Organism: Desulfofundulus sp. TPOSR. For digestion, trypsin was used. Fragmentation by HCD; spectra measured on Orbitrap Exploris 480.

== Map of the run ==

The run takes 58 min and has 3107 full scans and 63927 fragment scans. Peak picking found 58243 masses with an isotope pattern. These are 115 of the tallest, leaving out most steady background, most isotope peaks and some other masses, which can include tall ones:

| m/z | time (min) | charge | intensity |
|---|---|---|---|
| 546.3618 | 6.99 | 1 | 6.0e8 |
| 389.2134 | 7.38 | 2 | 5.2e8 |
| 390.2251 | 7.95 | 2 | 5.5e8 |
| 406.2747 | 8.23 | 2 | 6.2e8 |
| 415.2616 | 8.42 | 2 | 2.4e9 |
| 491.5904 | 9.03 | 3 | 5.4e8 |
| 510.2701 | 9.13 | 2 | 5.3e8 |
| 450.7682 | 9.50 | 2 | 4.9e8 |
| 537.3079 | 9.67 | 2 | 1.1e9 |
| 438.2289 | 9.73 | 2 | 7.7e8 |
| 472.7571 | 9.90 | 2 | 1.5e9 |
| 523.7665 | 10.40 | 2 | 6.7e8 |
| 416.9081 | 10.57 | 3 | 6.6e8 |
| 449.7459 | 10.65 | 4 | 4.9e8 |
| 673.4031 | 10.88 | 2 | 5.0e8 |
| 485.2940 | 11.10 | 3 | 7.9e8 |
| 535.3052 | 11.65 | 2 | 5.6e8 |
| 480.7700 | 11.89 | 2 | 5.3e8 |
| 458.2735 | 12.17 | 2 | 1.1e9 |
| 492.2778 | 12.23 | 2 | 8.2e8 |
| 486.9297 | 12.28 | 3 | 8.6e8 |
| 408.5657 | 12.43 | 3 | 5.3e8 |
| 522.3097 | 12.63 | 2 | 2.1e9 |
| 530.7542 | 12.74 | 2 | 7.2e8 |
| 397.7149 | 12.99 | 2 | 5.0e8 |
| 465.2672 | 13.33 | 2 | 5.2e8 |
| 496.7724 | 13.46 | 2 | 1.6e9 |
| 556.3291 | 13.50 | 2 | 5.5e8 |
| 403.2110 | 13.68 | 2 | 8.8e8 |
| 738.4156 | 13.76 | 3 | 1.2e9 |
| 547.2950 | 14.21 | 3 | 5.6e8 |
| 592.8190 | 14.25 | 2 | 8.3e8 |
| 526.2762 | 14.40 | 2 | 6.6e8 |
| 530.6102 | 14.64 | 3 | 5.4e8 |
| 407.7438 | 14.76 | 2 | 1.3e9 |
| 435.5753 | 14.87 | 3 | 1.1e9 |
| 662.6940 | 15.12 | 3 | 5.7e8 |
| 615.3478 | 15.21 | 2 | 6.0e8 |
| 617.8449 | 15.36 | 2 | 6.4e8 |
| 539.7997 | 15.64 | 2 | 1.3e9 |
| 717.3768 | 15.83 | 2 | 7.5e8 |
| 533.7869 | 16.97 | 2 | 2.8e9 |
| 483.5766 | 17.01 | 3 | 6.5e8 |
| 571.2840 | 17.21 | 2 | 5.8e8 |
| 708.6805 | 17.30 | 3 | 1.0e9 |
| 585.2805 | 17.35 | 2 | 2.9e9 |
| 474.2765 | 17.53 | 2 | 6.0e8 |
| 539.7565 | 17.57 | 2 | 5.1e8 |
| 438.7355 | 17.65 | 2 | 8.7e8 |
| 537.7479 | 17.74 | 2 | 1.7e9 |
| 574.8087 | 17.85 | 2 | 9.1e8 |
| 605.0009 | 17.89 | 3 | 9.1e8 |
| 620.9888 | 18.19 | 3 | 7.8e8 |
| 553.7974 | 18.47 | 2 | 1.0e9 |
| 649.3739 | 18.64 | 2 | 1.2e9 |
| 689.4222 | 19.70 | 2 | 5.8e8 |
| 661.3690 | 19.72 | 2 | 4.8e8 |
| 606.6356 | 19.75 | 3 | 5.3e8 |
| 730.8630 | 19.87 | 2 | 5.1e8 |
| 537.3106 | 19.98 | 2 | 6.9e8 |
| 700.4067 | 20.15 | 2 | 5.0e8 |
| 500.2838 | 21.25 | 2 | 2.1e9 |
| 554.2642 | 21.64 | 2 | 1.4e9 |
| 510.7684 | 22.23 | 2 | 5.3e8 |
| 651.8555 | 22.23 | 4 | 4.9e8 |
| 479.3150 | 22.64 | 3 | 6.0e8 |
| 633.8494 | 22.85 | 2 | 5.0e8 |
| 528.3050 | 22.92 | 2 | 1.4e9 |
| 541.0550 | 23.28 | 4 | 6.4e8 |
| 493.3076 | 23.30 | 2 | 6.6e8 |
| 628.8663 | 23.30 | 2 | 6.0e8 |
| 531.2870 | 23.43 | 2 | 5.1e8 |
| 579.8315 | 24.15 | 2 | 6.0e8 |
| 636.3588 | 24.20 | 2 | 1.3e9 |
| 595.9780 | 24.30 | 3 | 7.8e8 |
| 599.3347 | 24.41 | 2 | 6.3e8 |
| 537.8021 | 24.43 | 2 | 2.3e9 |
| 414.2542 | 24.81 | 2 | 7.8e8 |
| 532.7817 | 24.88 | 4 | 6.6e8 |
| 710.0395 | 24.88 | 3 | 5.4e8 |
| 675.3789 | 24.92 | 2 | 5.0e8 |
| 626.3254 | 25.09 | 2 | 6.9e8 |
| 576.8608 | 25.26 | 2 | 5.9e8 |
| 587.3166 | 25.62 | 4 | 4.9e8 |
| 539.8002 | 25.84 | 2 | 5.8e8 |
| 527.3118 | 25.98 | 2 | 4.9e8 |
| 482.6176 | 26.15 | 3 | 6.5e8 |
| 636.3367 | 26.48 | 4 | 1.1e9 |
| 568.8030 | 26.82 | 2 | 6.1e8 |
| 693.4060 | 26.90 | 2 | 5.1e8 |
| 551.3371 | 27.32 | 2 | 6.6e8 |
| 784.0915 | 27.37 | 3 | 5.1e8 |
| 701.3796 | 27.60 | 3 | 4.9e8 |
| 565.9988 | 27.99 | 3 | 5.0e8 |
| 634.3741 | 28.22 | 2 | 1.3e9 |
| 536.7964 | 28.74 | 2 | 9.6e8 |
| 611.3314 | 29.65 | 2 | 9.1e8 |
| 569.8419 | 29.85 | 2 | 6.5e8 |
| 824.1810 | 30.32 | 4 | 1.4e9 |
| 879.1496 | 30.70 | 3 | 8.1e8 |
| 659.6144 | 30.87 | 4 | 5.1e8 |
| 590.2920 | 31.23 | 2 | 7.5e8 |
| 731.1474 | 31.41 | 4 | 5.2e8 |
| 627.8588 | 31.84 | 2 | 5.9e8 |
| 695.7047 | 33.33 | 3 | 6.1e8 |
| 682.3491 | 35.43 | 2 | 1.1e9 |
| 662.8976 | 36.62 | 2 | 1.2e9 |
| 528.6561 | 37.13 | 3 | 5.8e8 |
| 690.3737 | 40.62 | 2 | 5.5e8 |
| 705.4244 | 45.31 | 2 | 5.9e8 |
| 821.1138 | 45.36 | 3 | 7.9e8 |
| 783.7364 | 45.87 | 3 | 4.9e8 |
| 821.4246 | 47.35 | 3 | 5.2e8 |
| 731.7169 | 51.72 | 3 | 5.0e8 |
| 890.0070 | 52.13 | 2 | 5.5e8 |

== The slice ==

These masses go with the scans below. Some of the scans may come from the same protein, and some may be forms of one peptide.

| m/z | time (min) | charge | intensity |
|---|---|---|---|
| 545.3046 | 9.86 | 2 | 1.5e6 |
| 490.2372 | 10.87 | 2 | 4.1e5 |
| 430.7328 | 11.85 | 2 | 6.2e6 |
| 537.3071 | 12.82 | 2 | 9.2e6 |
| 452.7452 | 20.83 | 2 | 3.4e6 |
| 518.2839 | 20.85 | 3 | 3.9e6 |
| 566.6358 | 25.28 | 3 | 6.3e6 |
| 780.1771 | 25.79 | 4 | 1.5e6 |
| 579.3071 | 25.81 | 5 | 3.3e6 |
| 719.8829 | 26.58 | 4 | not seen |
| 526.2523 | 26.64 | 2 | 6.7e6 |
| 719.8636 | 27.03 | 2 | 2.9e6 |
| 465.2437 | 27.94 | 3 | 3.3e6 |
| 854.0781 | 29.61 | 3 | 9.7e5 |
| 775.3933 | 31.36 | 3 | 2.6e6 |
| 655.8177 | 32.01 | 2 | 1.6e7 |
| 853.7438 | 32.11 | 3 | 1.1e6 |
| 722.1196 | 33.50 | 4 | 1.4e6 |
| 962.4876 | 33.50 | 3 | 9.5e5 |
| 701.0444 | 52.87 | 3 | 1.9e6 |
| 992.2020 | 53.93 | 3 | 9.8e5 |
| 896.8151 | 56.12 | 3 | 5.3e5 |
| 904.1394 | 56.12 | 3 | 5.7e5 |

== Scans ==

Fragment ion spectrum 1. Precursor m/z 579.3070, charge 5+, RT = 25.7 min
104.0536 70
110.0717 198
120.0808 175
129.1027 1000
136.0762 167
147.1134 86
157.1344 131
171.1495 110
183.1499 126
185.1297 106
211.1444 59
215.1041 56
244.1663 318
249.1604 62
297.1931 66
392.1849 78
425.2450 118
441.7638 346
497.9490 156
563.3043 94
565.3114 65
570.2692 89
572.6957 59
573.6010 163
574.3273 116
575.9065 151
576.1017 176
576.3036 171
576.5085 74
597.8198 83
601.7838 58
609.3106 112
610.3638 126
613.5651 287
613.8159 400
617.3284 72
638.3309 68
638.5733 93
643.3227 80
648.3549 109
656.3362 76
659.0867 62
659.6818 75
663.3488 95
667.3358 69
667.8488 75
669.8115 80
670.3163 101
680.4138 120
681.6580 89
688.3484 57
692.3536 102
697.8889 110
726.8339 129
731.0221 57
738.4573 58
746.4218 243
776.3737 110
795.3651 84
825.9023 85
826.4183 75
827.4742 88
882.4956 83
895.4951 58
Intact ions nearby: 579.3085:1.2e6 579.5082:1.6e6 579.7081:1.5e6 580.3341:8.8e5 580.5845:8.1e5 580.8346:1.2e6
Best match: KVVDPAKIDYLVVNHVEM[Oxidation]DHSGSVPK - fairly high
Fragment annotation: y1 = 147.1134, y2 = 244.1663, y6 = 574.3273, y8 = 826.4183, y12++ = 669.8115, y13++ = 726.8339, y14++ = 776.3737, y15++ = 825.9023, b6 = 610.3638, b7 = 738.4573, b10++ = 565.3114, y1-H2O = 129.1027, b2-NH3 = 211.1444, b4-NH3 = 425.2450, prec-NH3^5 = 575.9065, int PAK = 297.1931, int IDY = 392.1849, Imm-M = 104.0536, Imm-H = 110.0717, Imm-Y = 136.0762, prec-NH3^5 isotope = 576.1017, prec-NH3^5 2nd isotope = 576.3036, prec-NH3^5 3rd isotope = 576.5085, y12++ isotope = 670.3163

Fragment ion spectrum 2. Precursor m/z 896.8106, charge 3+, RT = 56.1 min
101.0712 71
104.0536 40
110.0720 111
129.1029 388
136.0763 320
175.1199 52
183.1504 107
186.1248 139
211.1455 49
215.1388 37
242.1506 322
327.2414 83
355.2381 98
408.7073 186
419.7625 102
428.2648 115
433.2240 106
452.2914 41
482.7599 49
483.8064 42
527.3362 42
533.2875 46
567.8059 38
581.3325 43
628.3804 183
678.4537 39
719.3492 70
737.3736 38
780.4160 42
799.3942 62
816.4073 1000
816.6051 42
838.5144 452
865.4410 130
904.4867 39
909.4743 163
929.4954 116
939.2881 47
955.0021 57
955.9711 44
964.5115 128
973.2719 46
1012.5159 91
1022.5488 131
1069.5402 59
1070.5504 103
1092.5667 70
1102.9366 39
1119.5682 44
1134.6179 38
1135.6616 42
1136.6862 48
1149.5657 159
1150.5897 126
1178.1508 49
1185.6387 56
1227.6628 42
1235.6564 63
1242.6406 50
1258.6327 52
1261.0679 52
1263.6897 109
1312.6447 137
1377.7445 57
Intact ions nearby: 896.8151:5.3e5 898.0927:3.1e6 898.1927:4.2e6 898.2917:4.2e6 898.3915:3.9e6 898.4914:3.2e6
Best match: GALIPLLQEAQEIYGYLPGEVMQR - high
Fragment annotation: y1 = 175.1199, y4 = 533.2875, y6 = 719.3492, y7 = 816.4073, y7++ = 408.7073, y8 = 929.4954, y9 = 1092.5667, y10 = 1149.5657, y11 = 1312.6447, b3 = 242.1506, b4 = 355.2381, b5 = 452.2914, b7 = 678.4537, b12 = 1263.6897, y7-NH3 = 799.3942, a2 = 101.0712, a4 = 327.2414, int IP-CO = 183.1504, int IP = 211.1455, int PLLQE = 581.3325, Imm-M = 104.0536, Imm-Y = 136.0763

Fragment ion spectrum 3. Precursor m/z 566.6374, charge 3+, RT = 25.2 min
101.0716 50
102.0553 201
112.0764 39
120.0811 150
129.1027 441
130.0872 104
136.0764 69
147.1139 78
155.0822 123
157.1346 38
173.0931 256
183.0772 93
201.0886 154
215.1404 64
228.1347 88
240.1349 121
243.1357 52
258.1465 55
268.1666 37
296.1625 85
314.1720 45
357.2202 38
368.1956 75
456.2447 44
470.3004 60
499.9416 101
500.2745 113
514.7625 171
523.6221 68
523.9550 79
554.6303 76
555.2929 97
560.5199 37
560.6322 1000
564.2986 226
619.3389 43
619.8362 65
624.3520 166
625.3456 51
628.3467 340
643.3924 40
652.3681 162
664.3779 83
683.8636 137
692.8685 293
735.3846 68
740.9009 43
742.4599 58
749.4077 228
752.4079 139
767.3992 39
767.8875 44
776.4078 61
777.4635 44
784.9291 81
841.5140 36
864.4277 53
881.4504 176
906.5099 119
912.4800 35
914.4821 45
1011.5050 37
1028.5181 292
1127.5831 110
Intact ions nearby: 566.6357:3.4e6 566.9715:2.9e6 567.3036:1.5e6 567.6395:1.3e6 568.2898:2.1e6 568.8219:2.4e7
Best match: EALEKVFEQYRGTK - high
Fragment annotation: y1 = 147.1139, y5 = 624.3520, y6 = 752.4079, y7 = 881.4504, y8 = 1028.5181, y8++ = 514.7625, y9 = 1127.5831, y9++ = 564.2986, y10++ = 628.3467, y11++ = 692.8685, y12++ = 749.4077, y12+++ = 499.9416, y13++ = 784.9291, y13+++ = 523.6221, b2 = 201.0886, b3 = 314.1720, b13++ = 776.4078, y1-H2O = 129.1027, y1-NH3 = 130.0872, y6-NH3 = 735.3846, y6-NH3++ = 368.1956, y7-NH3 = 864.4277, y8-NH3 = 1011.5050, y9-H2O++ = 555.2929, y10-H2O++ = 619.3389, y10-NH3++ = 619.8362, y11-H2O++ = 683.8636, y12-NH3++ = 740.9009, b2-H2O = 183.0772, b3-H2O = 296.1625, b6-H2O = 652.3681, b13-H2O++ = 767.3992, b13-NH3++ = 767.8875, a1 = 102.0553, a2 = 173.0931, prec-H2O+++ = 560.6322, int LE-CO = 215.1404, int EK-H2O = 240.1349, int LE = 243.1357, int EK = 258.1465, int LEKV = 470.3004, Imm-Q = 101.0716, Imm-F = 120.0811, Imm-Y = 136.0764, y12+++ isotope = 500.2745, y13+++ isotope = 523.9550

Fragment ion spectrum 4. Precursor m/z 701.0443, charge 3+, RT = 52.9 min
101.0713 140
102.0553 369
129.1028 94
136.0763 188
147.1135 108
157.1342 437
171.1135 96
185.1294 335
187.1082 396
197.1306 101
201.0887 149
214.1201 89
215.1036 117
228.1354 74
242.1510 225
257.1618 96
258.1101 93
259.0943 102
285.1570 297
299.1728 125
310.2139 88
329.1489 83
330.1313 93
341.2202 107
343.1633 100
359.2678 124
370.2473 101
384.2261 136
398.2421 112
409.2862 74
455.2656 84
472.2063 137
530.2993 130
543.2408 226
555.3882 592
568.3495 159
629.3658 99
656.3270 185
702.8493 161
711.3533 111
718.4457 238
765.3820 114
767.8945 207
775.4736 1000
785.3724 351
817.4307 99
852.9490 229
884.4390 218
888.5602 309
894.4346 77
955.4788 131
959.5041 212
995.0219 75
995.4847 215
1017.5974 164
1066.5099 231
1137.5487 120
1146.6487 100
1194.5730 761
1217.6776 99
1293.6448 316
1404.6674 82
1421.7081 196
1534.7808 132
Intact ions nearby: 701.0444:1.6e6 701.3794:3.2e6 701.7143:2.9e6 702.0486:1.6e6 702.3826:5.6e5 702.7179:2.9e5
Best match: DVQEALEVAEEIGYPVLVK - high
Fragment annotation: y1 = 147.1135, y3 = 359.2678, y5 = 555.3882, y6 = 718.4457, y7 = 775.4736, y8 = 888.5602, y9 = 1017.5974, y10 = 1146.6487, y11 = 1217.6776, b2 = 215.1036, b3 = 343.1633, b4 = 472.2063, b5 = 543.2408, b6 = 656.3270, b7 = 785.3724, b8 = 884.4390, b9 = 955.4788, y1-H2O = 129.1028, b10-H2O = 1066.5099, a2 = 187.1082, int VA = 171.1135, int PV = 197.1306, int EA = 201.0887, int VQ = 228.1354, int QE = 258.1101, int EE = 259.0943, int PVL = 310.2139, int QEA = 329.1489, int AEE = 330.1313, Imm-Q = 101.0713, Imm-E = 102.0553, Imm-Y = 136.0763
Likely interfering peptide: LAGGVAVIQVGAATETEMKEK (3+, m/z 701.38): b2 = 185.1294, b3 = 242.1510, b4 = 299.1728, b5 = 398.2421, b7 = 568.3495, y6 = 765.3820, y10 = 1137.5487, y11 = 1194.5730, y12 = 1293.6448, y13 = 1421.7081, y14 = 1534.7808

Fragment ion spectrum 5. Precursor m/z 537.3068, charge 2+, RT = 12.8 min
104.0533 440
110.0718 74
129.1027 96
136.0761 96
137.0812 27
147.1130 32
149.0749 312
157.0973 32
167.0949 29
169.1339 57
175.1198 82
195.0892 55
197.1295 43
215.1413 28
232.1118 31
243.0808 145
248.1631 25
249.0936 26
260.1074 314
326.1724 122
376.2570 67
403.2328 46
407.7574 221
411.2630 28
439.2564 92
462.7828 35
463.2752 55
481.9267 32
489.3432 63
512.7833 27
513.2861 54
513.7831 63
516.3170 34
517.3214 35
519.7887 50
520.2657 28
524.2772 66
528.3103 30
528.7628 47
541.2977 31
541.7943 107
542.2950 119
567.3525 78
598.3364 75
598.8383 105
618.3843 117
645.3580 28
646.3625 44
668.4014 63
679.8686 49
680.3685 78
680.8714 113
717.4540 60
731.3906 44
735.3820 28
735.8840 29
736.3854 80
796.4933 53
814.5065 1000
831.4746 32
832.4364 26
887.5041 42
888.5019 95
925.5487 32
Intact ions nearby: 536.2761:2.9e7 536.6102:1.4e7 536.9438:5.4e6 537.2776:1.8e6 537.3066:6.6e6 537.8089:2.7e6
Best match: MQPVEIKTK - high
Fragment annotation: y1 = 147.1130, y2 = 248.1631, y3 = 376.2570, y4 = 489.3432, y5 = 618.3843, y6 = 717.4540, y7 = 814.5065, y7++ = 407.7574, b2 = 260.1074, y1-H2O = 129.1027, y7-H2O = 796.4933, y8-H2O++ = 462.7828, y8-NH3++ = 463.2752, b2-NH3 = 243.0808, a2 = 232.1118, int PV-CO = 169.1339, int PV = 197.1295, int PVE = 326.1724, int PVEI = 439.2564, int PVEIK = 567.3525, int PVEIKT = 668.4014, Imm-M = 104.0533
Likely interfering peptide: M[Oxidation]TYIGHGGKEIVER (3+, m/z 535.94): y1 = 175.1198, b2 = 249.0936, y3 = 403.2328, y4 = 516.3170, y5 = 645.3580, y8 = 887.5041

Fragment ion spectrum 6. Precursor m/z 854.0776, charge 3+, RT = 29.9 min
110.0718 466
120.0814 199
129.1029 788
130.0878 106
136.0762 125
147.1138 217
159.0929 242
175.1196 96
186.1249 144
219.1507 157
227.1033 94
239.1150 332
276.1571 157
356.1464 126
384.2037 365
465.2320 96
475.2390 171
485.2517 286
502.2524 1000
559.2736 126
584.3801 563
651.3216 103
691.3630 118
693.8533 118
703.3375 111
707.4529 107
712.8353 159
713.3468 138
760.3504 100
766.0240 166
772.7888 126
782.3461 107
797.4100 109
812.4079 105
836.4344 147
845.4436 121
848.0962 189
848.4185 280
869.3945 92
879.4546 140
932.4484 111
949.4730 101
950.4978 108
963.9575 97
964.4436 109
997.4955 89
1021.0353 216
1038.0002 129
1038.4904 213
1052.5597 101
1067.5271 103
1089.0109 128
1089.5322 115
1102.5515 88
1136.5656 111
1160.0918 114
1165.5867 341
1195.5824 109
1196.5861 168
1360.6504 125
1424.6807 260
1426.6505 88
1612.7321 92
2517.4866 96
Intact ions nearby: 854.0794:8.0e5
Best match: FVHTPMVHWP[Oxidation]DSMVTYIPEEK via the M+1 peak - low / FVHTPMVHWPDSM[Oxidation]VTYIPEEK via the M+1 peak - low
Fragment annotation (top candidate): y1 = 147.1138, y2 = 276.1571, y4 = 502.2524, y7 = 879.4546, y10 = 1196.5861, y12 = 1424.6807, y12++ = 712.8353, y17++ = 1038.0002, b3 = 384.2037, b4 = 485.2517, b6 = 713.3468, b7 = 812.4079, b8 = 949.4730, b8++ = 475.2390, y1-H2O = 129.1029, y1-NH3 = 130.0878, b9-H2O++ = 559.2736, b13-H2O++ = 782.3461, a2 = 219.1507, int PE = 227.1033, int HT = 239.1150, int PEE = 356.1464, int PMVH = 465.2320, Imm-H = 110.0718, Imm-F = 120.0814, Imm-Y = 136.0762, Imm-W = 159.0929

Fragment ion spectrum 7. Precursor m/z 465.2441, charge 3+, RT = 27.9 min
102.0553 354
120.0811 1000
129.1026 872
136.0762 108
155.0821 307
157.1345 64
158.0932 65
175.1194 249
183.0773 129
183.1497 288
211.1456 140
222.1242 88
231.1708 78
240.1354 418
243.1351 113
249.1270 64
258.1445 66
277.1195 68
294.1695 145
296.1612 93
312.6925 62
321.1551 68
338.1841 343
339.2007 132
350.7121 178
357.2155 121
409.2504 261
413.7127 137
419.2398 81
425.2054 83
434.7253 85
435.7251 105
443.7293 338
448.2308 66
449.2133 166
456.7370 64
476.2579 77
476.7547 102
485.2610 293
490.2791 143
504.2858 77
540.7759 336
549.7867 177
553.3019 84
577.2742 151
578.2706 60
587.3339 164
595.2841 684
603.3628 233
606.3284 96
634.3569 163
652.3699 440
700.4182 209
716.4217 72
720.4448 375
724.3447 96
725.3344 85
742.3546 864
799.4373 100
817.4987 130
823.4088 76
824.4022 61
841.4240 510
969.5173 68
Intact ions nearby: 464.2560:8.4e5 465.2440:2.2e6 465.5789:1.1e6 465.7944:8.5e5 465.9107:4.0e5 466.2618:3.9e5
Best match: [Glu->pyro-Glu]-EALEKVFEQYR - medium
Fragment annotation: y1 = 175.1194, y2 = 338.1841, y4 = 595.2841, y5 = 742.3546, y6 = 841.4240, y7 = 969.5173, y7++ = 485.2610, y8++ = 549.7867, y9++ = 606.3284, b2 = 183.0773, b3 = 296.1612, b4 = 425.2054, b5 = 553.3019, b6 = 652.3699, b7 = 799.4373, y1-NH3 = 158.0932, y2-NH3 = 321.1551, y3-H2O = 448.2308, y3-NH3 = 449.2133, y4-H2O = 577.2742, y5-H2O = 724.3447, y5-NH3 = 725.3344, y6-H2O = 823.4088, y6-NH3 = 824.4022, y7-H2O++ = 476.2579, y7-NH3++ = 476.7547, y8-H2O++ = 540.7759, b6-H2O = 634.3569, a2 = 155.0821, int EK-H2O = 240.1354, int LE = 243.1351, int EK = 258.1445, int FE = 277.1195, int EKV = 357.2155, int EKVF = 504.2858, Imm-E = 102.0553, Imm-F = 120.0811, Imm-Y = 136.0762

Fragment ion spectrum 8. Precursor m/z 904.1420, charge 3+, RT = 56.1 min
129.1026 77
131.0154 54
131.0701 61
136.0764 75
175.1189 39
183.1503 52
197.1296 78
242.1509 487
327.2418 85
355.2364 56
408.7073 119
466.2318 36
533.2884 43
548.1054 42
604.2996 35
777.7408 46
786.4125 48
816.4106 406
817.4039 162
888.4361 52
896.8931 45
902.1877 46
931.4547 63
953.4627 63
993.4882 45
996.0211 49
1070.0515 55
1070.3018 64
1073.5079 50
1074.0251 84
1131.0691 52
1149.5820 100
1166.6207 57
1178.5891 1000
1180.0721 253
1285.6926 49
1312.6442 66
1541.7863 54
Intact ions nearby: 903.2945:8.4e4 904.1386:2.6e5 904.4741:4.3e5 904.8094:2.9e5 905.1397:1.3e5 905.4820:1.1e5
Best match: GALIPLLQEAQEIYGYLPGEVMQR with a sodium ion in place of a proton (+21.982 Da); the site is not settled - low
Fragment annotation: y1 = 175.1189, y4 = 533.2884, y7 = 816.4106, y7++ = 408.7073, y10 = 1149.5820, y11 = 1312.6442, y15++ = 888.4361, y18++ = 1073.5079, y20++ = 1178.5891, b3 = 242.1509, b4 = 355.2364, b12 = 1285.6926, a4 = 327.2418, Imm-Y = 136.0764

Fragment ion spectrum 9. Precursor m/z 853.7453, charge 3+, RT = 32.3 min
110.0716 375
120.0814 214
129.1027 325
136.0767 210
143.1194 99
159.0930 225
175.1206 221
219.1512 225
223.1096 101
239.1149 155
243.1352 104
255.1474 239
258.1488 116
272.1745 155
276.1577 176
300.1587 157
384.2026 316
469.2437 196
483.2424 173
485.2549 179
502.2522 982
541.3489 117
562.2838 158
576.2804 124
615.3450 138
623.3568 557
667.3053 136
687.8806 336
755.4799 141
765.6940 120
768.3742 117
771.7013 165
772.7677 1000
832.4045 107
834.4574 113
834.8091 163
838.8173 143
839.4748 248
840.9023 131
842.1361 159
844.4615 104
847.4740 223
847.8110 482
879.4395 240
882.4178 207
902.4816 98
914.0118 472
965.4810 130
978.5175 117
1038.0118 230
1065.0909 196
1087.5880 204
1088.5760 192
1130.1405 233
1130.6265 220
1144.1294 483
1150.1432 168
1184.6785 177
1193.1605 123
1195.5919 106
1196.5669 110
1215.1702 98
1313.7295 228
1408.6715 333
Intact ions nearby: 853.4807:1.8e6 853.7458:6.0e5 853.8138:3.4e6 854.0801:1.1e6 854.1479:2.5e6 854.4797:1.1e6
Best match: FVHTPM[Oxidation]VHWPDSMVTYIPEEK - high
Fragment annotation: y2 = 276.1577, y4 = 502.2522, y5 = 615.3450, y7 = 879.4395, y8 = 978.5175, y10 = 1196.5669, y12 = 1408.6715, y17++ = 1038.0118, y19+++ = 771.7013, b3 = 384.2026, b4 = 485.2549, b4++ = 243.1352, b8 = 965.4810, b8++ = 483.2424, b9++ = 576.2804, b14++ = 840.9023, y1-H2O = 129.1027, y2-H2O = 258.1488, b15-H2O++ = 882.4178, a2 = 219.1512, int PM[Oxidation]VHW = 667.3053, Imm-H = 110.0716, Imm-F = 120.0814, Imm-Y = 136.0767, Imm-W = 159.0930
Likely interfering peptide: IEGIYRPILEENGYRTLGVIPR (3+, m/z 853.48): y1 = 175.1206, y2 = 272.1745, b3 = 300.1587, y5 = 541.3489, y7 = 755.4799, b10 = 1184.6785

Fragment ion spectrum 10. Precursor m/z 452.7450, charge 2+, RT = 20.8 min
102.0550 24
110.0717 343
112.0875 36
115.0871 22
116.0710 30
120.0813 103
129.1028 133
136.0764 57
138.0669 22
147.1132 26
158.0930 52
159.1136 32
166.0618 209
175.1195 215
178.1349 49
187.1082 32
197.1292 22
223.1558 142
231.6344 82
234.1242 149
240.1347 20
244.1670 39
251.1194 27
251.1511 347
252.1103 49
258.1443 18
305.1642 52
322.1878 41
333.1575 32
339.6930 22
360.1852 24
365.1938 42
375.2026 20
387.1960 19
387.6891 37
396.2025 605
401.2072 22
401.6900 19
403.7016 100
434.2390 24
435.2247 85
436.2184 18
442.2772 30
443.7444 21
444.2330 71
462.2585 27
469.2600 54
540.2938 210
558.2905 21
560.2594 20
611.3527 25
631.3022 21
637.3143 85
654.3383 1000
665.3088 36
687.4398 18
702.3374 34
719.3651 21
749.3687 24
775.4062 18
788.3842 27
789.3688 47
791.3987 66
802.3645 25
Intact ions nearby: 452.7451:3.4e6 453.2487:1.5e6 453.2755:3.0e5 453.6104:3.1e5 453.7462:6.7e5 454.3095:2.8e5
Best match: LHNAFFR - high
Fragment annotation: y1 = 175.1195, y2 = 322.1878, y3 = 469.2600, y4 = 540.2938, y5 = 654.3383, y6 = 791.3987, y6++ = 396.2025, b2 = 251.1511, b3 = 365.1938, y1-NH3 = 158.0930, y2-NH3 = 305.1642, y5-NH3 = 637.3143, y6-NH3++ = 387.6891, a2 = 223.1558, prec-H2O++ = 443.7444, prec-NH3++ = 444.2330, int HN = 252.1103, int NAF = 333.1575, Imm-H = 110.0717, Imm-R-NH3 = 112.0875, Imm-F = 120.0813

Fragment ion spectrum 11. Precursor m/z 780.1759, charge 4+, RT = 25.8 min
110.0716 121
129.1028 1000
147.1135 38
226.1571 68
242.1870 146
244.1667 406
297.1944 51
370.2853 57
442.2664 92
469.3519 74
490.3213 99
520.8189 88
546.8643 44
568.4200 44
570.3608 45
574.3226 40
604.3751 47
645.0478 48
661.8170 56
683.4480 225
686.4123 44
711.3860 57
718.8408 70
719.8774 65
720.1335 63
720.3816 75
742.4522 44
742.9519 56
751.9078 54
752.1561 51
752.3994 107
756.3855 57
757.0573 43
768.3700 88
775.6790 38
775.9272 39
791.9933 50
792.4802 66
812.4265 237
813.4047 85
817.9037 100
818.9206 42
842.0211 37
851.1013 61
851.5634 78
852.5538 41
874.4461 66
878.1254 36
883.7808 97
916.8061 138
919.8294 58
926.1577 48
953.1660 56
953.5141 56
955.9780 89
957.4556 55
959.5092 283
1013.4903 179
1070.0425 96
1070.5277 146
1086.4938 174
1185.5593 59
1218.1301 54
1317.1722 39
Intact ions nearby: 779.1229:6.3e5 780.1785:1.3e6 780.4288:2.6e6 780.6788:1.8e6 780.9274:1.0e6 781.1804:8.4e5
Compared with scan 1, this peptide measures about 225.18 Da heavier. Recurring here: that scan's y1, y2 and y6.
Best match: IKKVVDPAKIDYLVVNHVEMDHSGSVPK - high
Fragment annotation: y1 = 147.1135, y2 = 244.1667, y6 = 574.3226, y7 = 711.3860, y9 = 957.4556, y10 = 1086.4938, y11 = 1185.5593, y12++ = 661.8170, y13++ = 718.8408, y14++ = 768.3700, y15++ = 817.9037, y16++ = 874.4461, y17++ = 955.9780, y18++ = 1013.4903, y19++ = 1070.0425, y20+++ = 756.3855, y22++ = 1218.1301, y22+++ = 812.4265, y24+++ = 883.7808, y25+++ = 916.8061, y26+++ = 959.5092, y27++++ = 751.9078, b2 = 242.1870, b3 = 370.2853, b4 = 469.3519, b5 = 568.4200, b6 = 683.4480, b9++ = 490.3213, b10++ = 546.8643, b11++ = 604.3751, b13++ = 742.4522, b14++ = 791.9933, b17+++ = 645.0478, y1-H2O = 129.1028, y2-H2O = 226.1571, prec-H2O++++ = 775.6790, prec-NH3++++ = 775.9272, int PAK = 297.1944, int KVVD = 442.2664, Imm-H = 110.0716, b13++ isotope = 742.9519, y27++++ isotope = 752.1561

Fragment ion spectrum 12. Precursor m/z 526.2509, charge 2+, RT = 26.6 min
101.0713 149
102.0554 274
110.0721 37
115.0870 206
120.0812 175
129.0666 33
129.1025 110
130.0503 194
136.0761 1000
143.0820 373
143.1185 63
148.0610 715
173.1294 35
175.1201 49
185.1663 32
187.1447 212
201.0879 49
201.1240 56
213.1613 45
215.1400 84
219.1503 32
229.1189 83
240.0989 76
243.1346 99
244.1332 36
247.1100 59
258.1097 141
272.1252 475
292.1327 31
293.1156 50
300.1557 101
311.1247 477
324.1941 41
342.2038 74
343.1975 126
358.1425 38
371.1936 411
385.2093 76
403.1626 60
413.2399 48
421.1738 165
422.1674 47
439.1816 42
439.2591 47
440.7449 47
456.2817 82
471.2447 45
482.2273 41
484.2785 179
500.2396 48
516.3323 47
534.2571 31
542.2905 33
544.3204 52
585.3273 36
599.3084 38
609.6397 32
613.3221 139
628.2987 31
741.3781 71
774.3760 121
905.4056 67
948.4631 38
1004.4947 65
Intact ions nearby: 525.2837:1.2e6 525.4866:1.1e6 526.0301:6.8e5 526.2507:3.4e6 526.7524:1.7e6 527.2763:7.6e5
Best match: AAEVLEQYE - high
Fragment annotation: y1 = 148.0610, y2 = 311.1247, y3 = 439.1816, b2 = 143.0820, b3 = 272.1252, b4 = 371.1936, b5 = 484.2785, b6 = 613.3221, b7 = 741.3781, y1-H2O = 130.0503, y2-H2O = 293.1156, y3-H2O = 421.1738, a2 = 115.0870, a3 = 244.1332, a4 = 343.1975, a5 = 456.2817, a6 = 585.3273, int VL-CO = 185.1663, int AE = 201.0879, int EV-CO = 201.1240, int VL = 213.1613, int LE-CO = 215.1400, int EV = 229.1189, int EQ-H2O = 240.0989, int LE = 243.1346, int EQ = 258.1097, int QY = 292.1327, int AEV = 300.1557, int EVL-H2O = 324.1941, int EVL = 342.2038, int AEVL = 413.2399, int EVLE = 471.2447, int LEQY = 534.2571, Imm-Q = 101.0713, Imm-E = 102.0554, Imm-Y = 136.0761

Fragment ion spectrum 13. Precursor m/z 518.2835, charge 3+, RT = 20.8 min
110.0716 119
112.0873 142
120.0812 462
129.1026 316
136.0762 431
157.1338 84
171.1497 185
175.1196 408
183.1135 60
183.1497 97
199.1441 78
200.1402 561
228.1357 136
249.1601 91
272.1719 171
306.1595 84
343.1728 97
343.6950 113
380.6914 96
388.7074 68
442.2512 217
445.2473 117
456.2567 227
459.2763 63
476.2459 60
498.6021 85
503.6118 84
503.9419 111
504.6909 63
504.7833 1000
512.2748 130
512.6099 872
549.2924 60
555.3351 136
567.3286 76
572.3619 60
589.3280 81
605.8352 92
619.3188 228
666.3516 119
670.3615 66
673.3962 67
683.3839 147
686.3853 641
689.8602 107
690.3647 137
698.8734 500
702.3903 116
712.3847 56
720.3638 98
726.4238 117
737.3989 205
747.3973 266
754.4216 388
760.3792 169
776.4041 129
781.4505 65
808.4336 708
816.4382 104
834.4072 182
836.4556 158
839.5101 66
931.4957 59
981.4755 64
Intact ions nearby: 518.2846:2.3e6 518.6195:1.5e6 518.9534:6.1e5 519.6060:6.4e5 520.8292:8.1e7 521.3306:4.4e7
Best match: RGEIYTNFIQRR - high
Fragment annotation: y1 = 175.1196, y3 = 459.2763, y4 = 572.3619, y8++ = 549.2924, y9++ = 605.8352, y10++ = 670.3615, y11++ = 698.8734, b3 = 343.1728, b4 = 456.2567, b5 = 619.3188, b6 = 720.3638, b7 = 834.4072, b8 = 981.4755, b11++ = 689.8602, y3-NH3 = 442.2512, y4-NH3 = 555.3351, y6-NH3 = 816.4382, y11-NH3++ = 690.3647, prec-H2O+++ = 512.2748, prec-NH3+++ = 512.6099, int TNFI = 476.2459, Imm-R-NH3 = 112.0873, Imm-F = 120.0812, Imm-Y = 136.0762

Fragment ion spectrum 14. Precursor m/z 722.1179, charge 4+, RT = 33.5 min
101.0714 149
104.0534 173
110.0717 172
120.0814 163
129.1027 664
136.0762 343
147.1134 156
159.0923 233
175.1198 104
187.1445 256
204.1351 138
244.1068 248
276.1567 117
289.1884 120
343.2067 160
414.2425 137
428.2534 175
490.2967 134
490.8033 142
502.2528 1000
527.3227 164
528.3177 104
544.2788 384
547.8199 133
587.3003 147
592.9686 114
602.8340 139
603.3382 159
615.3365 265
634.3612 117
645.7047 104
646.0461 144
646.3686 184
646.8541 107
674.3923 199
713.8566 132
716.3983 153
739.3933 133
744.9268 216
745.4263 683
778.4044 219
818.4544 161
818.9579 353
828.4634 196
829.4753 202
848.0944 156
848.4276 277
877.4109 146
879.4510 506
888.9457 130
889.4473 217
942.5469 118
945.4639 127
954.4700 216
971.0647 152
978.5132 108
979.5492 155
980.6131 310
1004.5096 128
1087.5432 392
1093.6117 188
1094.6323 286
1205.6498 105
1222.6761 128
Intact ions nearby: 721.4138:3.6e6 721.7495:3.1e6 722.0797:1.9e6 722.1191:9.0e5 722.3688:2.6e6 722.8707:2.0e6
Against scan 9, the neutral mass is about 326.23 Da heavier. Shared peaks include that scan's y2, y4, y5, y7 and y8. Shifted by that mass, divided by the ion's charge: that scan's b9++ to 739.3933 (b12++ here).
Best match: TLKFVHTPMVHWPDSMVTYIPEEK - fairly high
Fragment annotation: y1 = 147.1134, y2 = 276.1567, y4 = 502.2528, y5 = 615.3365, y6 = 778.4044, y7 = 879.4510, y8 = 978.5132, b4 = 490.2967, b7++ = 414.2425, b12++ = 739.3933, b15++ = 888.9457, b15+++ = 592.9686, b16++ = 954.4700, y1-H2O = 129.1027, b16-H2O++ = 945.4639, a2 = 187.1445, Imm-M = 104.0534, Imm-H = 110.0717, Imm-F = 120.0814, Imm-Y = 136.0762, Imm-W = 159.0923, b15++ isotope = 889.4473

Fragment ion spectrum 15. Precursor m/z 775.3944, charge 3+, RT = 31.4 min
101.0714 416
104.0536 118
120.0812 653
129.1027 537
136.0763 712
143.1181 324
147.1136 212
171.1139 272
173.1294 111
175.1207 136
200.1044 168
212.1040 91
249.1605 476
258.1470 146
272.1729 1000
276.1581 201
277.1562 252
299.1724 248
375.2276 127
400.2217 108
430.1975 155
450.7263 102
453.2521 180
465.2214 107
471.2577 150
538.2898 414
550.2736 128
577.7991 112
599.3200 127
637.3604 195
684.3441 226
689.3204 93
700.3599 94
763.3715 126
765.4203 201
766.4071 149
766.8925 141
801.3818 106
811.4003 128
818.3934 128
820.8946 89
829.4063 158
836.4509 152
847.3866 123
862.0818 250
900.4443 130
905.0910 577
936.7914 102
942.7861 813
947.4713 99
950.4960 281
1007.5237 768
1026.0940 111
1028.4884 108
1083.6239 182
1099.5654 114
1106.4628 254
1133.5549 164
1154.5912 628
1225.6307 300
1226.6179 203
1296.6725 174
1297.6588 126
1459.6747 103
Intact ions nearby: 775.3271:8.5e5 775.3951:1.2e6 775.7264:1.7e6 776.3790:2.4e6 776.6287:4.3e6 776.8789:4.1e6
Best match: AVQTAQTEAQAAFGNAQVYVEK - high
Fragment annotation: y1 = 147.1136, y2 = 276.1581, y3 = 375.2276, y4 = 538.2898, y5 = 637.3604, y6 = 765.4203, y7 = 836.4509, y8 = 950.4960, y9 = 1007.5237, y10 = 1154.5912, y10++ = 577.7991, y11 = 1225.6307, y12 = 1296.6725, b2 = 171.1139, b3 = 299.1724, b4 = 400.2217, b5 = 471.2577, b6 = 599.3200, b7 = 700.3599, b8 = 829.4063, b9 = 900.4443, y1-H2O = 129.1027, y2-H2O = 258.1470, b5-H2O = 453.2521, b8-H2O = 811.4003, a2 = 143.1181, int AQ = 200.1044, int AQTE = 430.1975, Imm-Q = 101.0714, Imm-F = 120.0812, Imm-Y = 136.0763

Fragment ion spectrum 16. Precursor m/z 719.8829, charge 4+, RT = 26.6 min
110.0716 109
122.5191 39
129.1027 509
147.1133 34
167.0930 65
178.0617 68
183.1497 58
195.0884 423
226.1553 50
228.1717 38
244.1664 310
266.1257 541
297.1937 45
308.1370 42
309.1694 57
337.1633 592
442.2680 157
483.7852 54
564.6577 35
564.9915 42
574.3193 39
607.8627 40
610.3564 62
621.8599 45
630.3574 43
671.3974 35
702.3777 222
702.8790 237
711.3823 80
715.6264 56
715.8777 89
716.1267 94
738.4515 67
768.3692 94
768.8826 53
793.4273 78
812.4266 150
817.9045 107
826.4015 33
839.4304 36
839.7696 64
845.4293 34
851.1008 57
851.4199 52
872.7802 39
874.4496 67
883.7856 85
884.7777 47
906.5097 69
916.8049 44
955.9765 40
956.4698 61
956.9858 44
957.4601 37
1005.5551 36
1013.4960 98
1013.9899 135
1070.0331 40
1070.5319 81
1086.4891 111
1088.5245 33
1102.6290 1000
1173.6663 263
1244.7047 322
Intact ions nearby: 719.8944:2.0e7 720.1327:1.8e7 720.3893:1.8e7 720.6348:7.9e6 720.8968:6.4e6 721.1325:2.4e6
Against scan 1, the neutral mass is about 16.00 Da lighter. Recurring here: that scan's b6, b7, y1, y2, y6 and y8. Moved by the same mass, divided by the ion's charge: that scan's y14++ to 768.3692, y15++ to 817.9045.
Best match: KVVDPAKIDYLVVNHVEMDHSGSVPK - high
Fragment annotation: y1 = 147.1133, y2 = 244.1664, y6 = 574.3193, y7 = 711.3823, y8 = 826.4015, y9 = 957.4601, y10 = 1086.4891, y14++ = 768.3692, y15++ = 817.9045, y16++ = 874.4496, y17++ = 955.9765, y18++ = 1013.4960, y19++ = 1070.0331, y22+++ = 812.4266, y24+++ = 883.7856, y25+++ = 916.8049, b2 = 228.1717, b4 = 442.2680, b6 = 610.3564, b7 = 738.4515, b9++ = 483.7852, b11++ = 621.8599, b12++ = 671.3974, b15+++ = 564.6577, b23+++ = 845.4293, y1-H2O = 129.1027, y2-H2O = 226.1553, prec-NH3++++ = 715.6264, int PAK = 297.1937, Imm-H = 110.0716, b15+++ isotope = 564.9915, prec-NH3++++ isotope = 715.8777, prec-NH3++++ 2nd isotope = 716.1267, y17++ isotope = 956.4698, y18++ isotope = 1013.9899, y19++ isotope = 1070.5319
Likely interfering peptide: GHAAPVLYAALAER (2+, m/z 719.89): b2 = 195.0884, b3 = 266.1257, b4 = 337.1633, y6 = 630.3574, y7 = 793.4273, y8 = 906.5097, y10 = 1102.6290, y11 = 1173.6663, y12 = 1244.7047

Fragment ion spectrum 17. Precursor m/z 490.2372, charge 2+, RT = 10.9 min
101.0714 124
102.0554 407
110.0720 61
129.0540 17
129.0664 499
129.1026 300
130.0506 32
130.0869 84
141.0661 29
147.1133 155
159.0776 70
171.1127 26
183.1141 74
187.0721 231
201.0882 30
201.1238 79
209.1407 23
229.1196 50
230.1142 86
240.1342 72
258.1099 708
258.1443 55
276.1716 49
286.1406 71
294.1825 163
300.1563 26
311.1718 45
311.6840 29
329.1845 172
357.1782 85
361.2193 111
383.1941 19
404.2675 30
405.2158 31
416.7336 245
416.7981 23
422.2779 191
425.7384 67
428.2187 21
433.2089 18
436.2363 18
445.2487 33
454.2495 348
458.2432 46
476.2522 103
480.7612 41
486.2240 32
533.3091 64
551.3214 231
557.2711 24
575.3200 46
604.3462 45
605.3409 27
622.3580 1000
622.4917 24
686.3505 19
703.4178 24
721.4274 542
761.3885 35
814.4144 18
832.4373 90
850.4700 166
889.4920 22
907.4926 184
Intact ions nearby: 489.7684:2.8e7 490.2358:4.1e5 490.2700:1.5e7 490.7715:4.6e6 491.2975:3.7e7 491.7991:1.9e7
Best match: no confident match
A peptide near this m/z would explain some peaks: AGEVAEKFK (2+, m/z 489.77): b2 = 129.0664, y1 = 147.1133, b3 = 258.1099, y2 = 294.1825, b4 = 357.1782, y3 = 422.2779, y4 = 551.3214, y5 = 622.3580, y6 = 721.4274, y7 = 850.4700, y8 = 907.4926

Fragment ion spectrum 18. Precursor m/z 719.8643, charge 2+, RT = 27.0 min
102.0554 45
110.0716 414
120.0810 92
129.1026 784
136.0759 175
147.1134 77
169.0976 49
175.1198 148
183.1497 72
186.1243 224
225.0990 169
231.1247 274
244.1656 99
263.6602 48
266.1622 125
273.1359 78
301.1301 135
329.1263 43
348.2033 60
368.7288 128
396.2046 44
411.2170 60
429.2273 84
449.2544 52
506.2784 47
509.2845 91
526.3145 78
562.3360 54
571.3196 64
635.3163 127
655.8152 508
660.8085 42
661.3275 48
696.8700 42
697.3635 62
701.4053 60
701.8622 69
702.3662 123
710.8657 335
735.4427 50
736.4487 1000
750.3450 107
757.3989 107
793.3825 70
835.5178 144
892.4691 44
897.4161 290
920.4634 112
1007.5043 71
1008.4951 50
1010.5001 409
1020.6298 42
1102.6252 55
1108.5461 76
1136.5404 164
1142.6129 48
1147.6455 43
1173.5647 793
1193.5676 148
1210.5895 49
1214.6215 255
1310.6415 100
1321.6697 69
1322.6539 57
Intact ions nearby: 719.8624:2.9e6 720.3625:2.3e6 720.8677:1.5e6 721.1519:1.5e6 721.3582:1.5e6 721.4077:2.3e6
Best match: KHYLFDEMLSR - high
Fragment annotation: y1 = 175.1198, y4 = 506.2784, y5 = 635.3163, y6 = 750.3450, y7 = 897.4161, y8 = 1010.5001, y9 = 1173.5647, y10++ = 655.8152, b2 = 266.1622, b3 = 429.2273, b3-H2O = 411.2170, prec-H2O++ = 710.8657, Imm-E = 102.0554, Imm-H = 110.0716, Imm-F = 120.0810, Imm-Y = 136.0759

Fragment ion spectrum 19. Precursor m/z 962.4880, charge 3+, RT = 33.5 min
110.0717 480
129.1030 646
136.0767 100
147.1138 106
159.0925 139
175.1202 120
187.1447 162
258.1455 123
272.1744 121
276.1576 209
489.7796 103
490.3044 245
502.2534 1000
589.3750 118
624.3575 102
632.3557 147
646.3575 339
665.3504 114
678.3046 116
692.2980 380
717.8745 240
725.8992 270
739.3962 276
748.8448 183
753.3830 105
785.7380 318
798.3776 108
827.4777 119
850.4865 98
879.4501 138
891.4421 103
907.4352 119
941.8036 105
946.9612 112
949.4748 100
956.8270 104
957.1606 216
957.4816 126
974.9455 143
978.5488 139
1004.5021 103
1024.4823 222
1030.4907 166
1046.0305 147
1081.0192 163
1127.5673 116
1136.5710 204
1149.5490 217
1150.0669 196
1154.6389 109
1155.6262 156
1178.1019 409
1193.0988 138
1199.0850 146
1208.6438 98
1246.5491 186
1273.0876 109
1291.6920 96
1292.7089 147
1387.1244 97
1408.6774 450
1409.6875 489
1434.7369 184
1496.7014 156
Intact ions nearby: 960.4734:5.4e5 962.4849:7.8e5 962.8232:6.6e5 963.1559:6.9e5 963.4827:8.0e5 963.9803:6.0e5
The same neutral mass as scan 14, in a different charge state and at about the same time. Shared peaks include scan 14's b4, b12++, y1, y2, y4 and y7.
Best match: TLKFVHTPMVHWPDSMVTYIPEEK - fairly high
Fragment annotation: y1 = 147.1138, y2 = 276.1576, y4 = 502.2534, y7 = 879.4501, y12 = 1408.6774, b4 = 490.3044, b5 = 589.3750, b7 = 827.4777, b10 = 1154.6389, b11 = 1291.6920, b11++ = 646.3575, b12++ = 739.3962, y1-H2O = 129.1030, y2-H2O = 258.1455, y15-NH3++ = 907.4352, b18-NH3++ = 1046.0305, a2 = 187.1447, Imm-H = 110.0717, Imm-Y = 136.0767, Imm-W = 159.0925, y12 isotope = 1409.6875

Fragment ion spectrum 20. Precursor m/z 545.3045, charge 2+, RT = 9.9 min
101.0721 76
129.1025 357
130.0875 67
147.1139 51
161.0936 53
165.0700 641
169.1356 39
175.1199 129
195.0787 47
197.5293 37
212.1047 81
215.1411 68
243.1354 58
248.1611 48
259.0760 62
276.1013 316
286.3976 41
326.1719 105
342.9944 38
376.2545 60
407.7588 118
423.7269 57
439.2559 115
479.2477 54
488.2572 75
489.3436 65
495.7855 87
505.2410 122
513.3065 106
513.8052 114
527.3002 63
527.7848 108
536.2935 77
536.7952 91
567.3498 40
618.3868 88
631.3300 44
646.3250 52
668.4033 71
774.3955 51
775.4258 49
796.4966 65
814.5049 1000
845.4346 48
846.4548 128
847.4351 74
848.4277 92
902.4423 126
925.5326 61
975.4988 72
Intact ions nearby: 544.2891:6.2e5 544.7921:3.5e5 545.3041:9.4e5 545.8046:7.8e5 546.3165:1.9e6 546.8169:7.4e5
Relative to scan 5, the neutral mass is about 16.00 Da heavier. The peaks in common include scan 5's y1, y2, y3, y4, y5, y7 and y7++. Moved by the same mass: that scan's b2 to 276.1013.
Best match: M[Oxidation]QPVEIKTK - high
Fragment annotation: y1 = 147.1139, y2 = 248.1611, y3 = 376.2545, y4 = 489.3436, y5 = 618.3868, y7 = 814.5049, y7++ = 407.7588, b2 = 276.1013, y1-H2O = 129.1025, y1-NH3 = 130.0875, y7-H2O = 796.4966, y8-NH3 = 925.5326, b2-CH4SO = 212.1047, b2-NH3 = 259.0760, prec-CH4SO++ = 513.3065, prec-H2O++ = 536.2935, prec-NH3++ = 536.7952, int PVE = 326.1719, int PVEI = 439.2559, int PVEIK = 567.3498, int PVEIKT = 668.4033, Imm-Q = 101.0721, prec-CH4SO++ isotope = 513.8052

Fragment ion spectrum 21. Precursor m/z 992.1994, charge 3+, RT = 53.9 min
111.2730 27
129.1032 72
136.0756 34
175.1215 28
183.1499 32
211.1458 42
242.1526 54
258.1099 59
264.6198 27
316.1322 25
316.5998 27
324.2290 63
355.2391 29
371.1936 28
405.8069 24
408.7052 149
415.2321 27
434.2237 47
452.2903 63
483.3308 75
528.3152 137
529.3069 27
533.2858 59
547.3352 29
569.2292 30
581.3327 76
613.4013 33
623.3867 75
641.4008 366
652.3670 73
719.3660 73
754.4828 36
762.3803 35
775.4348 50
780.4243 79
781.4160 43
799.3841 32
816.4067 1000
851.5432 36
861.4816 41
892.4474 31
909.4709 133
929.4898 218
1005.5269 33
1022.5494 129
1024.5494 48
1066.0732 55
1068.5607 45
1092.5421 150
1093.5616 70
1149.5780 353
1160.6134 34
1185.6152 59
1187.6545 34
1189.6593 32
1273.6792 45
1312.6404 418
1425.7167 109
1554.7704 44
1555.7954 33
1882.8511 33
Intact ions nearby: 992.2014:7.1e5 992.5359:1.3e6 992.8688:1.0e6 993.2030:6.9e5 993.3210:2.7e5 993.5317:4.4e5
Against scan 2, this peptide measures about 286.17 Da heavier. The peaks in common include scan 2's y1, y4, y7, y7++, y8, y10 and y11. Moved by the same mass: that scan's b3 to 528.3152 (b6 here), b4 to 641.4008 (b7 here).
Best match: GTKGALIPLLQEAQEIYGYLPGEVMQR - high
Fragment annotation: y1 = 175.1215, y3 = 434.2237, y4 = 533.2858, y7 = 816.4067, y7++ = 408.7052, y8 = 929.4898, y10 = 1149.5780, y11 = 1312.6404, y12 = 1425.7167, y13 = 1554.7704, b5 = 415.2321, b6 = 528.3152, b7 = 641.4008, b9 = 851.5432, b15++ = 775.4348, y7-NH3 = 799.3841, b7-H2O = 623.3867, a7 = 613.4013, int IP-CO = 183.1499, int IP = 211.1458, int LQ = 242.1526, int QE = 258.1099, int LIP = 324.2290, int LQE = 371.1936, int PLLQ = 452.2903, int PLLQE = 581.3327, int PLLQEA = 652.3670, Imm-Y = 136.0756

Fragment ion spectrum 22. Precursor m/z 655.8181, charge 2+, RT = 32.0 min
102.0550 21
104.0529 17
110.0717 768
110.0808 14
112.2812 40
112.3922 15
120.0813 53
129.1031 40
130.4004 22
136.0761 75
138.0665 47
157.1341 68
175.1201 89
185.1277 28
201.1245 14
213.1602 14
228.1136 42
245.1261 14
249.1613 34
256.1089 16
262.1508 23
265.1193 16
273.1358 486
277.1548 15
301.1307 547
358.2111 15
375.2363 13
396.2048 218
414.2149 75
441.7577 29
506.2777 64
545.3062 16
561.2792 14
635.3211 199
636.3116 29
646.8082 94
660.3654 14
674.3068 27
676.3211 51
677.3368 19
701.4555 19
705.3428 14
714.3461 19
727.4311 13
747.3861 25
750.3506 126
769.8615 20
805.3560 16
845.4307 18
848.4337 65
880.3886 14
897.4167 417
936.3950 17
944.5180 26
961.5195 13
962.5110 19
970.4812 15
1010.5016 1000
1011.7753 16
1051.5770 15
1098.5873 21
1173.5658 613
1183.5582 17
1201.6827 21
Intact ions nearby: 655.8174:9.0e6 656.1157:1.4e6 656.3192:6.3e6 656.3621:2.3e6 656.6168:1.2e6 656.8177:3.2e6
Against scan 18, this peptide measures about 128.09 Da lighter. The peaks in common include that scan's y1, y4, y5, y6, y7, y8 and y9. Moved by the same mass: that scan's b3 to 301.1307 (b2 here).
Best match: HYLFDEMLSR - high
Fragment annotation: y1 = 175.1201, y2 = 262.1508, y3 = 375.2363, y4 = 506.2777, y5 = 635.3211, y6 = 750.3506, y7 = 897.4167, y8 = 1010.5016, y9 = 1173.5658, b2 = 301.1307, b3 = 414.2149, b4 = 561.2792, b6 = 805.3560, b7 = 936.3950, y2-NH3 = 245.1261, y3-NH3 = 358.2111, y7-NH3 = 880.3886, b3-H2O = 396.2048, a2 = 273.1358, prec-H2O++ = 646.8082, int LS = 201.1245, int YL-CO = 249.1613, int YL = 277.1548, Imm-E = 102.0550, Imm-M = 104.0529, Imm-H = 110.0717, Imm-F = 120.0813, Imm-Y = 136.0761

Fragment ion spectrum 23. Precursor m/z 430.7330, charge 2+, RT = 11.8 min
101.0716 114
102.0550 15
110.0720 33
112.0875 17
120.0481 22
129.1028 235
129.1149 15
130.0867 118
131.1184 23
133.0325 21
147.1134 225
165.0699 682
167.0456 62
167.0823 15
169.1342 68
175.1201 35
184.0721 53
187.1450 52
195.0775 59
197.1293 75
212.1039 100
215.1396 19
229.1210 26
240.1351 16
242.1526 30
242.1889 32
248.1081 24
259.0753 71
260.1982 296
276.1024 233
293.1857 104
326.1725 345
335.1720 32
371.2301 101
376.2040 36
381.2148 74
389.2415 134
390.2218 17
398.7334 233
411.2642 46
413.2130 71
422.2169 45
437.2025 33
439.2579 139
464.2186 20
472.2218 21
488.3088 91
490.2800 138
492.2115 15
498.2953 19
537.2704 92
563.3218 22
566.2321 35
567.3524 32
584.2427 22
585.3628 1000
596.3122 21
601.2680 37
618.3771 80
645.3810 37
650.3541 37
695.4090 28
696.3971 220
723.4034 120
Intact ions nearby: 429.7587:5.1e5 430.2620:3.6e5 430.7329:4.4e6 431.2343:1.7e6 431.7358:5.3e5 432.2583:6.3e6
Against scan 20, this peptide measures about 229.14 Da lighter. The peaks in common include that scan's b2 and y1. Moved by the same mass, divided by the ion's charge: that scan's y4 to 260.1982 (y2 here), y5 to 389.2415 (y3 here), y7 to 585.3628 (y5 here), y7++ to 293.1857 (y5++ here).
Best match: M[Oxidation]QPVEIK - high
Fragment annotation: y1 = 147.1134, y2 = 260.1982, y3 = 389.2415, y4 = 488.3088, y5 = 585.3628, y5++ = 293.1857, b2 = 276.1024, b4 = 472.2218, b5 = 601.2680, y1-H2O = 129.1028, y1-NH3 = 130.0867, y2-H2O = 242.1889, y3-H2O = 371.2301, y5-H2O = 567.3524, y6-H2O = 695.4090, y6-NH3 = 696.3971, b2-CH4SO = 212.1039, b2-NH3 = 259.0753, b5-CH4SO = 537.2704, b5-NH3 = 584.2427, b6-CH4SO = 650.3541, a1 = 120.0481, a2 = 248.1081, prec-CH4SO++ = 398.7334, prec-NH3++ = 422.2169, int PV-CO = 169.1342, int PV = 197.1293, int VE = 229.1210, int PVE = 326.1725, int PVEI = 439.2579, Imm-Q = 101.0716, Imm-E = 102.0550

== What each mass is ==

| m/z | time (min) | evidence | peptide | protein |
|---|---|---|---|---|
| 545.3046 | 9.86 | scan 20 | M[Oxidation]QPVEIKTK | Flavorubredoxin (A0A1M6G5M6) |
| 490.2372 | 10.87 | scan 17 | not assigned | - |
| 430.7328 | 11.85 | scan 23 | M[Oxidation]QPVEIK | Flavorubredoxin (A0A1M6G5M6) |
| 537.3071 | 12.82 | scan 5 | MQPVEIKTK | Flavorubredoxin (A0A1M6G5M6) |
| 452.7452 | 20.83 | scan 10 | LHNAFFR | Biotin carboxylase (A0A1M6GLE0) |
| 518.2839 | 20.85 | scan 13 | RGEIYTNFIQRR | Biotin carboxylase (A0A1M6GLE0) |
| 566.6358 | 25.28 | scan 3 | EALEKVFEQYRGTK | NADH-quinone oxidoreductase subunit E (A0A1M6LVU2) |
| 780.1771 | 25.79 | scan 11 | IKKVVDPAKIDYLVVNHVEMDHSGSVPK | Flavorubredoxin (A0A1M6G5M6) |
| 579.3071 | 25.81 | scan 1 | KVVDPAKIDYLVVNHVEM[Oxidation]DHSGSVPK | Flavorubredoxin (A0A1M6G5M6) |
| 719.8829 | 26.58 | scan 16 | KVVDPAKIDYLVVNHVEMDHSGSVPK | Flavorubredoxin (A0A1M6G5M6) |
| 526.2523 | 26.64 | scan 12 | AAEVLEQYE | NADH-quinone oxidoreductase subunit E (A0A1M6LVU2) |
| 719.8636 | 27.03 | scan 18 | KHYLFDEMLSR | Flavorubredoxin (A0A1M6G5M6) |
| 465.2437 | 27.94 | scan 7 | [Glu->pyro-Glu]-EALEKVFEQYR (uncertain) | NADH-quinone oxidoreductase subunit E (A0A1M6LVU2), if the peptide is right |
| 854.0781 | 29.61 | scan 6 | FVHTPMVHWP[Oxidation]DSMVTYIPEEK via the M+1 peak (site uncertain) | Flavorubredoxin (A0A1M6G5M6) |
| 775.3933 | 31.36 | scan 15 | AVQTAQTEAQAAFGNAQVYVEK | Biotin carboxylase (A0A1M6GLE0) |
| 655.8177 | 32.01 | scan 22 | HYLFDEMLSR | Flavorubredoxin (A0A1M6G5M6) |
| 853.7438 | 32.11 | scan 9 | FVHTPM[Oxidation]VHWPDSMVTYIPEEK | Flavorubredoxin (A0A1M6G5M6) |
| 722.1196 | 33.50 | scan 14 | TLKFVHTPMVHWPDSMVTYIPEEK | Flavorubredoxin (A0A1M6G5M6) |
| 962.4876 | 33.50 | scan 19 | TLKFVHTPMVHWPDSMVTYIPEEK | Flavorubredoxin (A0A1M6G5M6) |
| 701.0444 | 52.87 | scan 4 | DVQEALEVAEEIGYPVLVK | Biotin carboxylase (A0A1M6GLE0) |
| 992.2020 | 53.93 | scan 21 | GTKGALIPLLQEAQEIYGYLPGEVMQR | NADH-quinone oxidoreductase subunit E (A0A1M6LVU2) |
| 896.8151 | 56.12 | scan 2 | GALIPLLQEAQEIYGYLPGEVMQR | NADH-quinone oxidoreductase subunit E (A0A1M6LVU2) |
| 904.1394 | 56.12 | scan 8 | GALIPLLQEAQEIYGYLPGEVMQR with a sodium ion in place of a proton (+21.982 Da); the site is not settled (only a guess) | NADH-quinone oxidoreductase subunit E (A0A1M6LVU2), if the peptide is right |

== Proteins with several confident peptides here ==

- Scans 1, 5, 6, 9, 11, 14, 16, 18, 19, 20, 22 and 23: 8 peptides of Flavorubredoxin (SAMN02745219_01640, A0A1M6G5M6, Desulfofundulus thermosubterraneus). These scans cover residues 1-9, 51-89 and 134-157 of its 390 residues.
- Scans 2, 3, 12 and 21: 4 peptides of NADH-quinone oxidoreductase subunit E (SAMN02745219_03255, A0A1M6LVU2, Desulfofundulus thermosubterraneus). These scans cover residues 15-52 and 153-161 of its 161 residues. Scans 7 and 8 may belong here too.
- Scans 4, 10, 13 and 15: 4 peptides of Biotin carboxylase (SAMN02745219_01776, A0A1M6GLE0, Desulfofundulus thermosubterraneus). These scans cover residues 140-158, 180-201 and 426-444 of its 448 residues.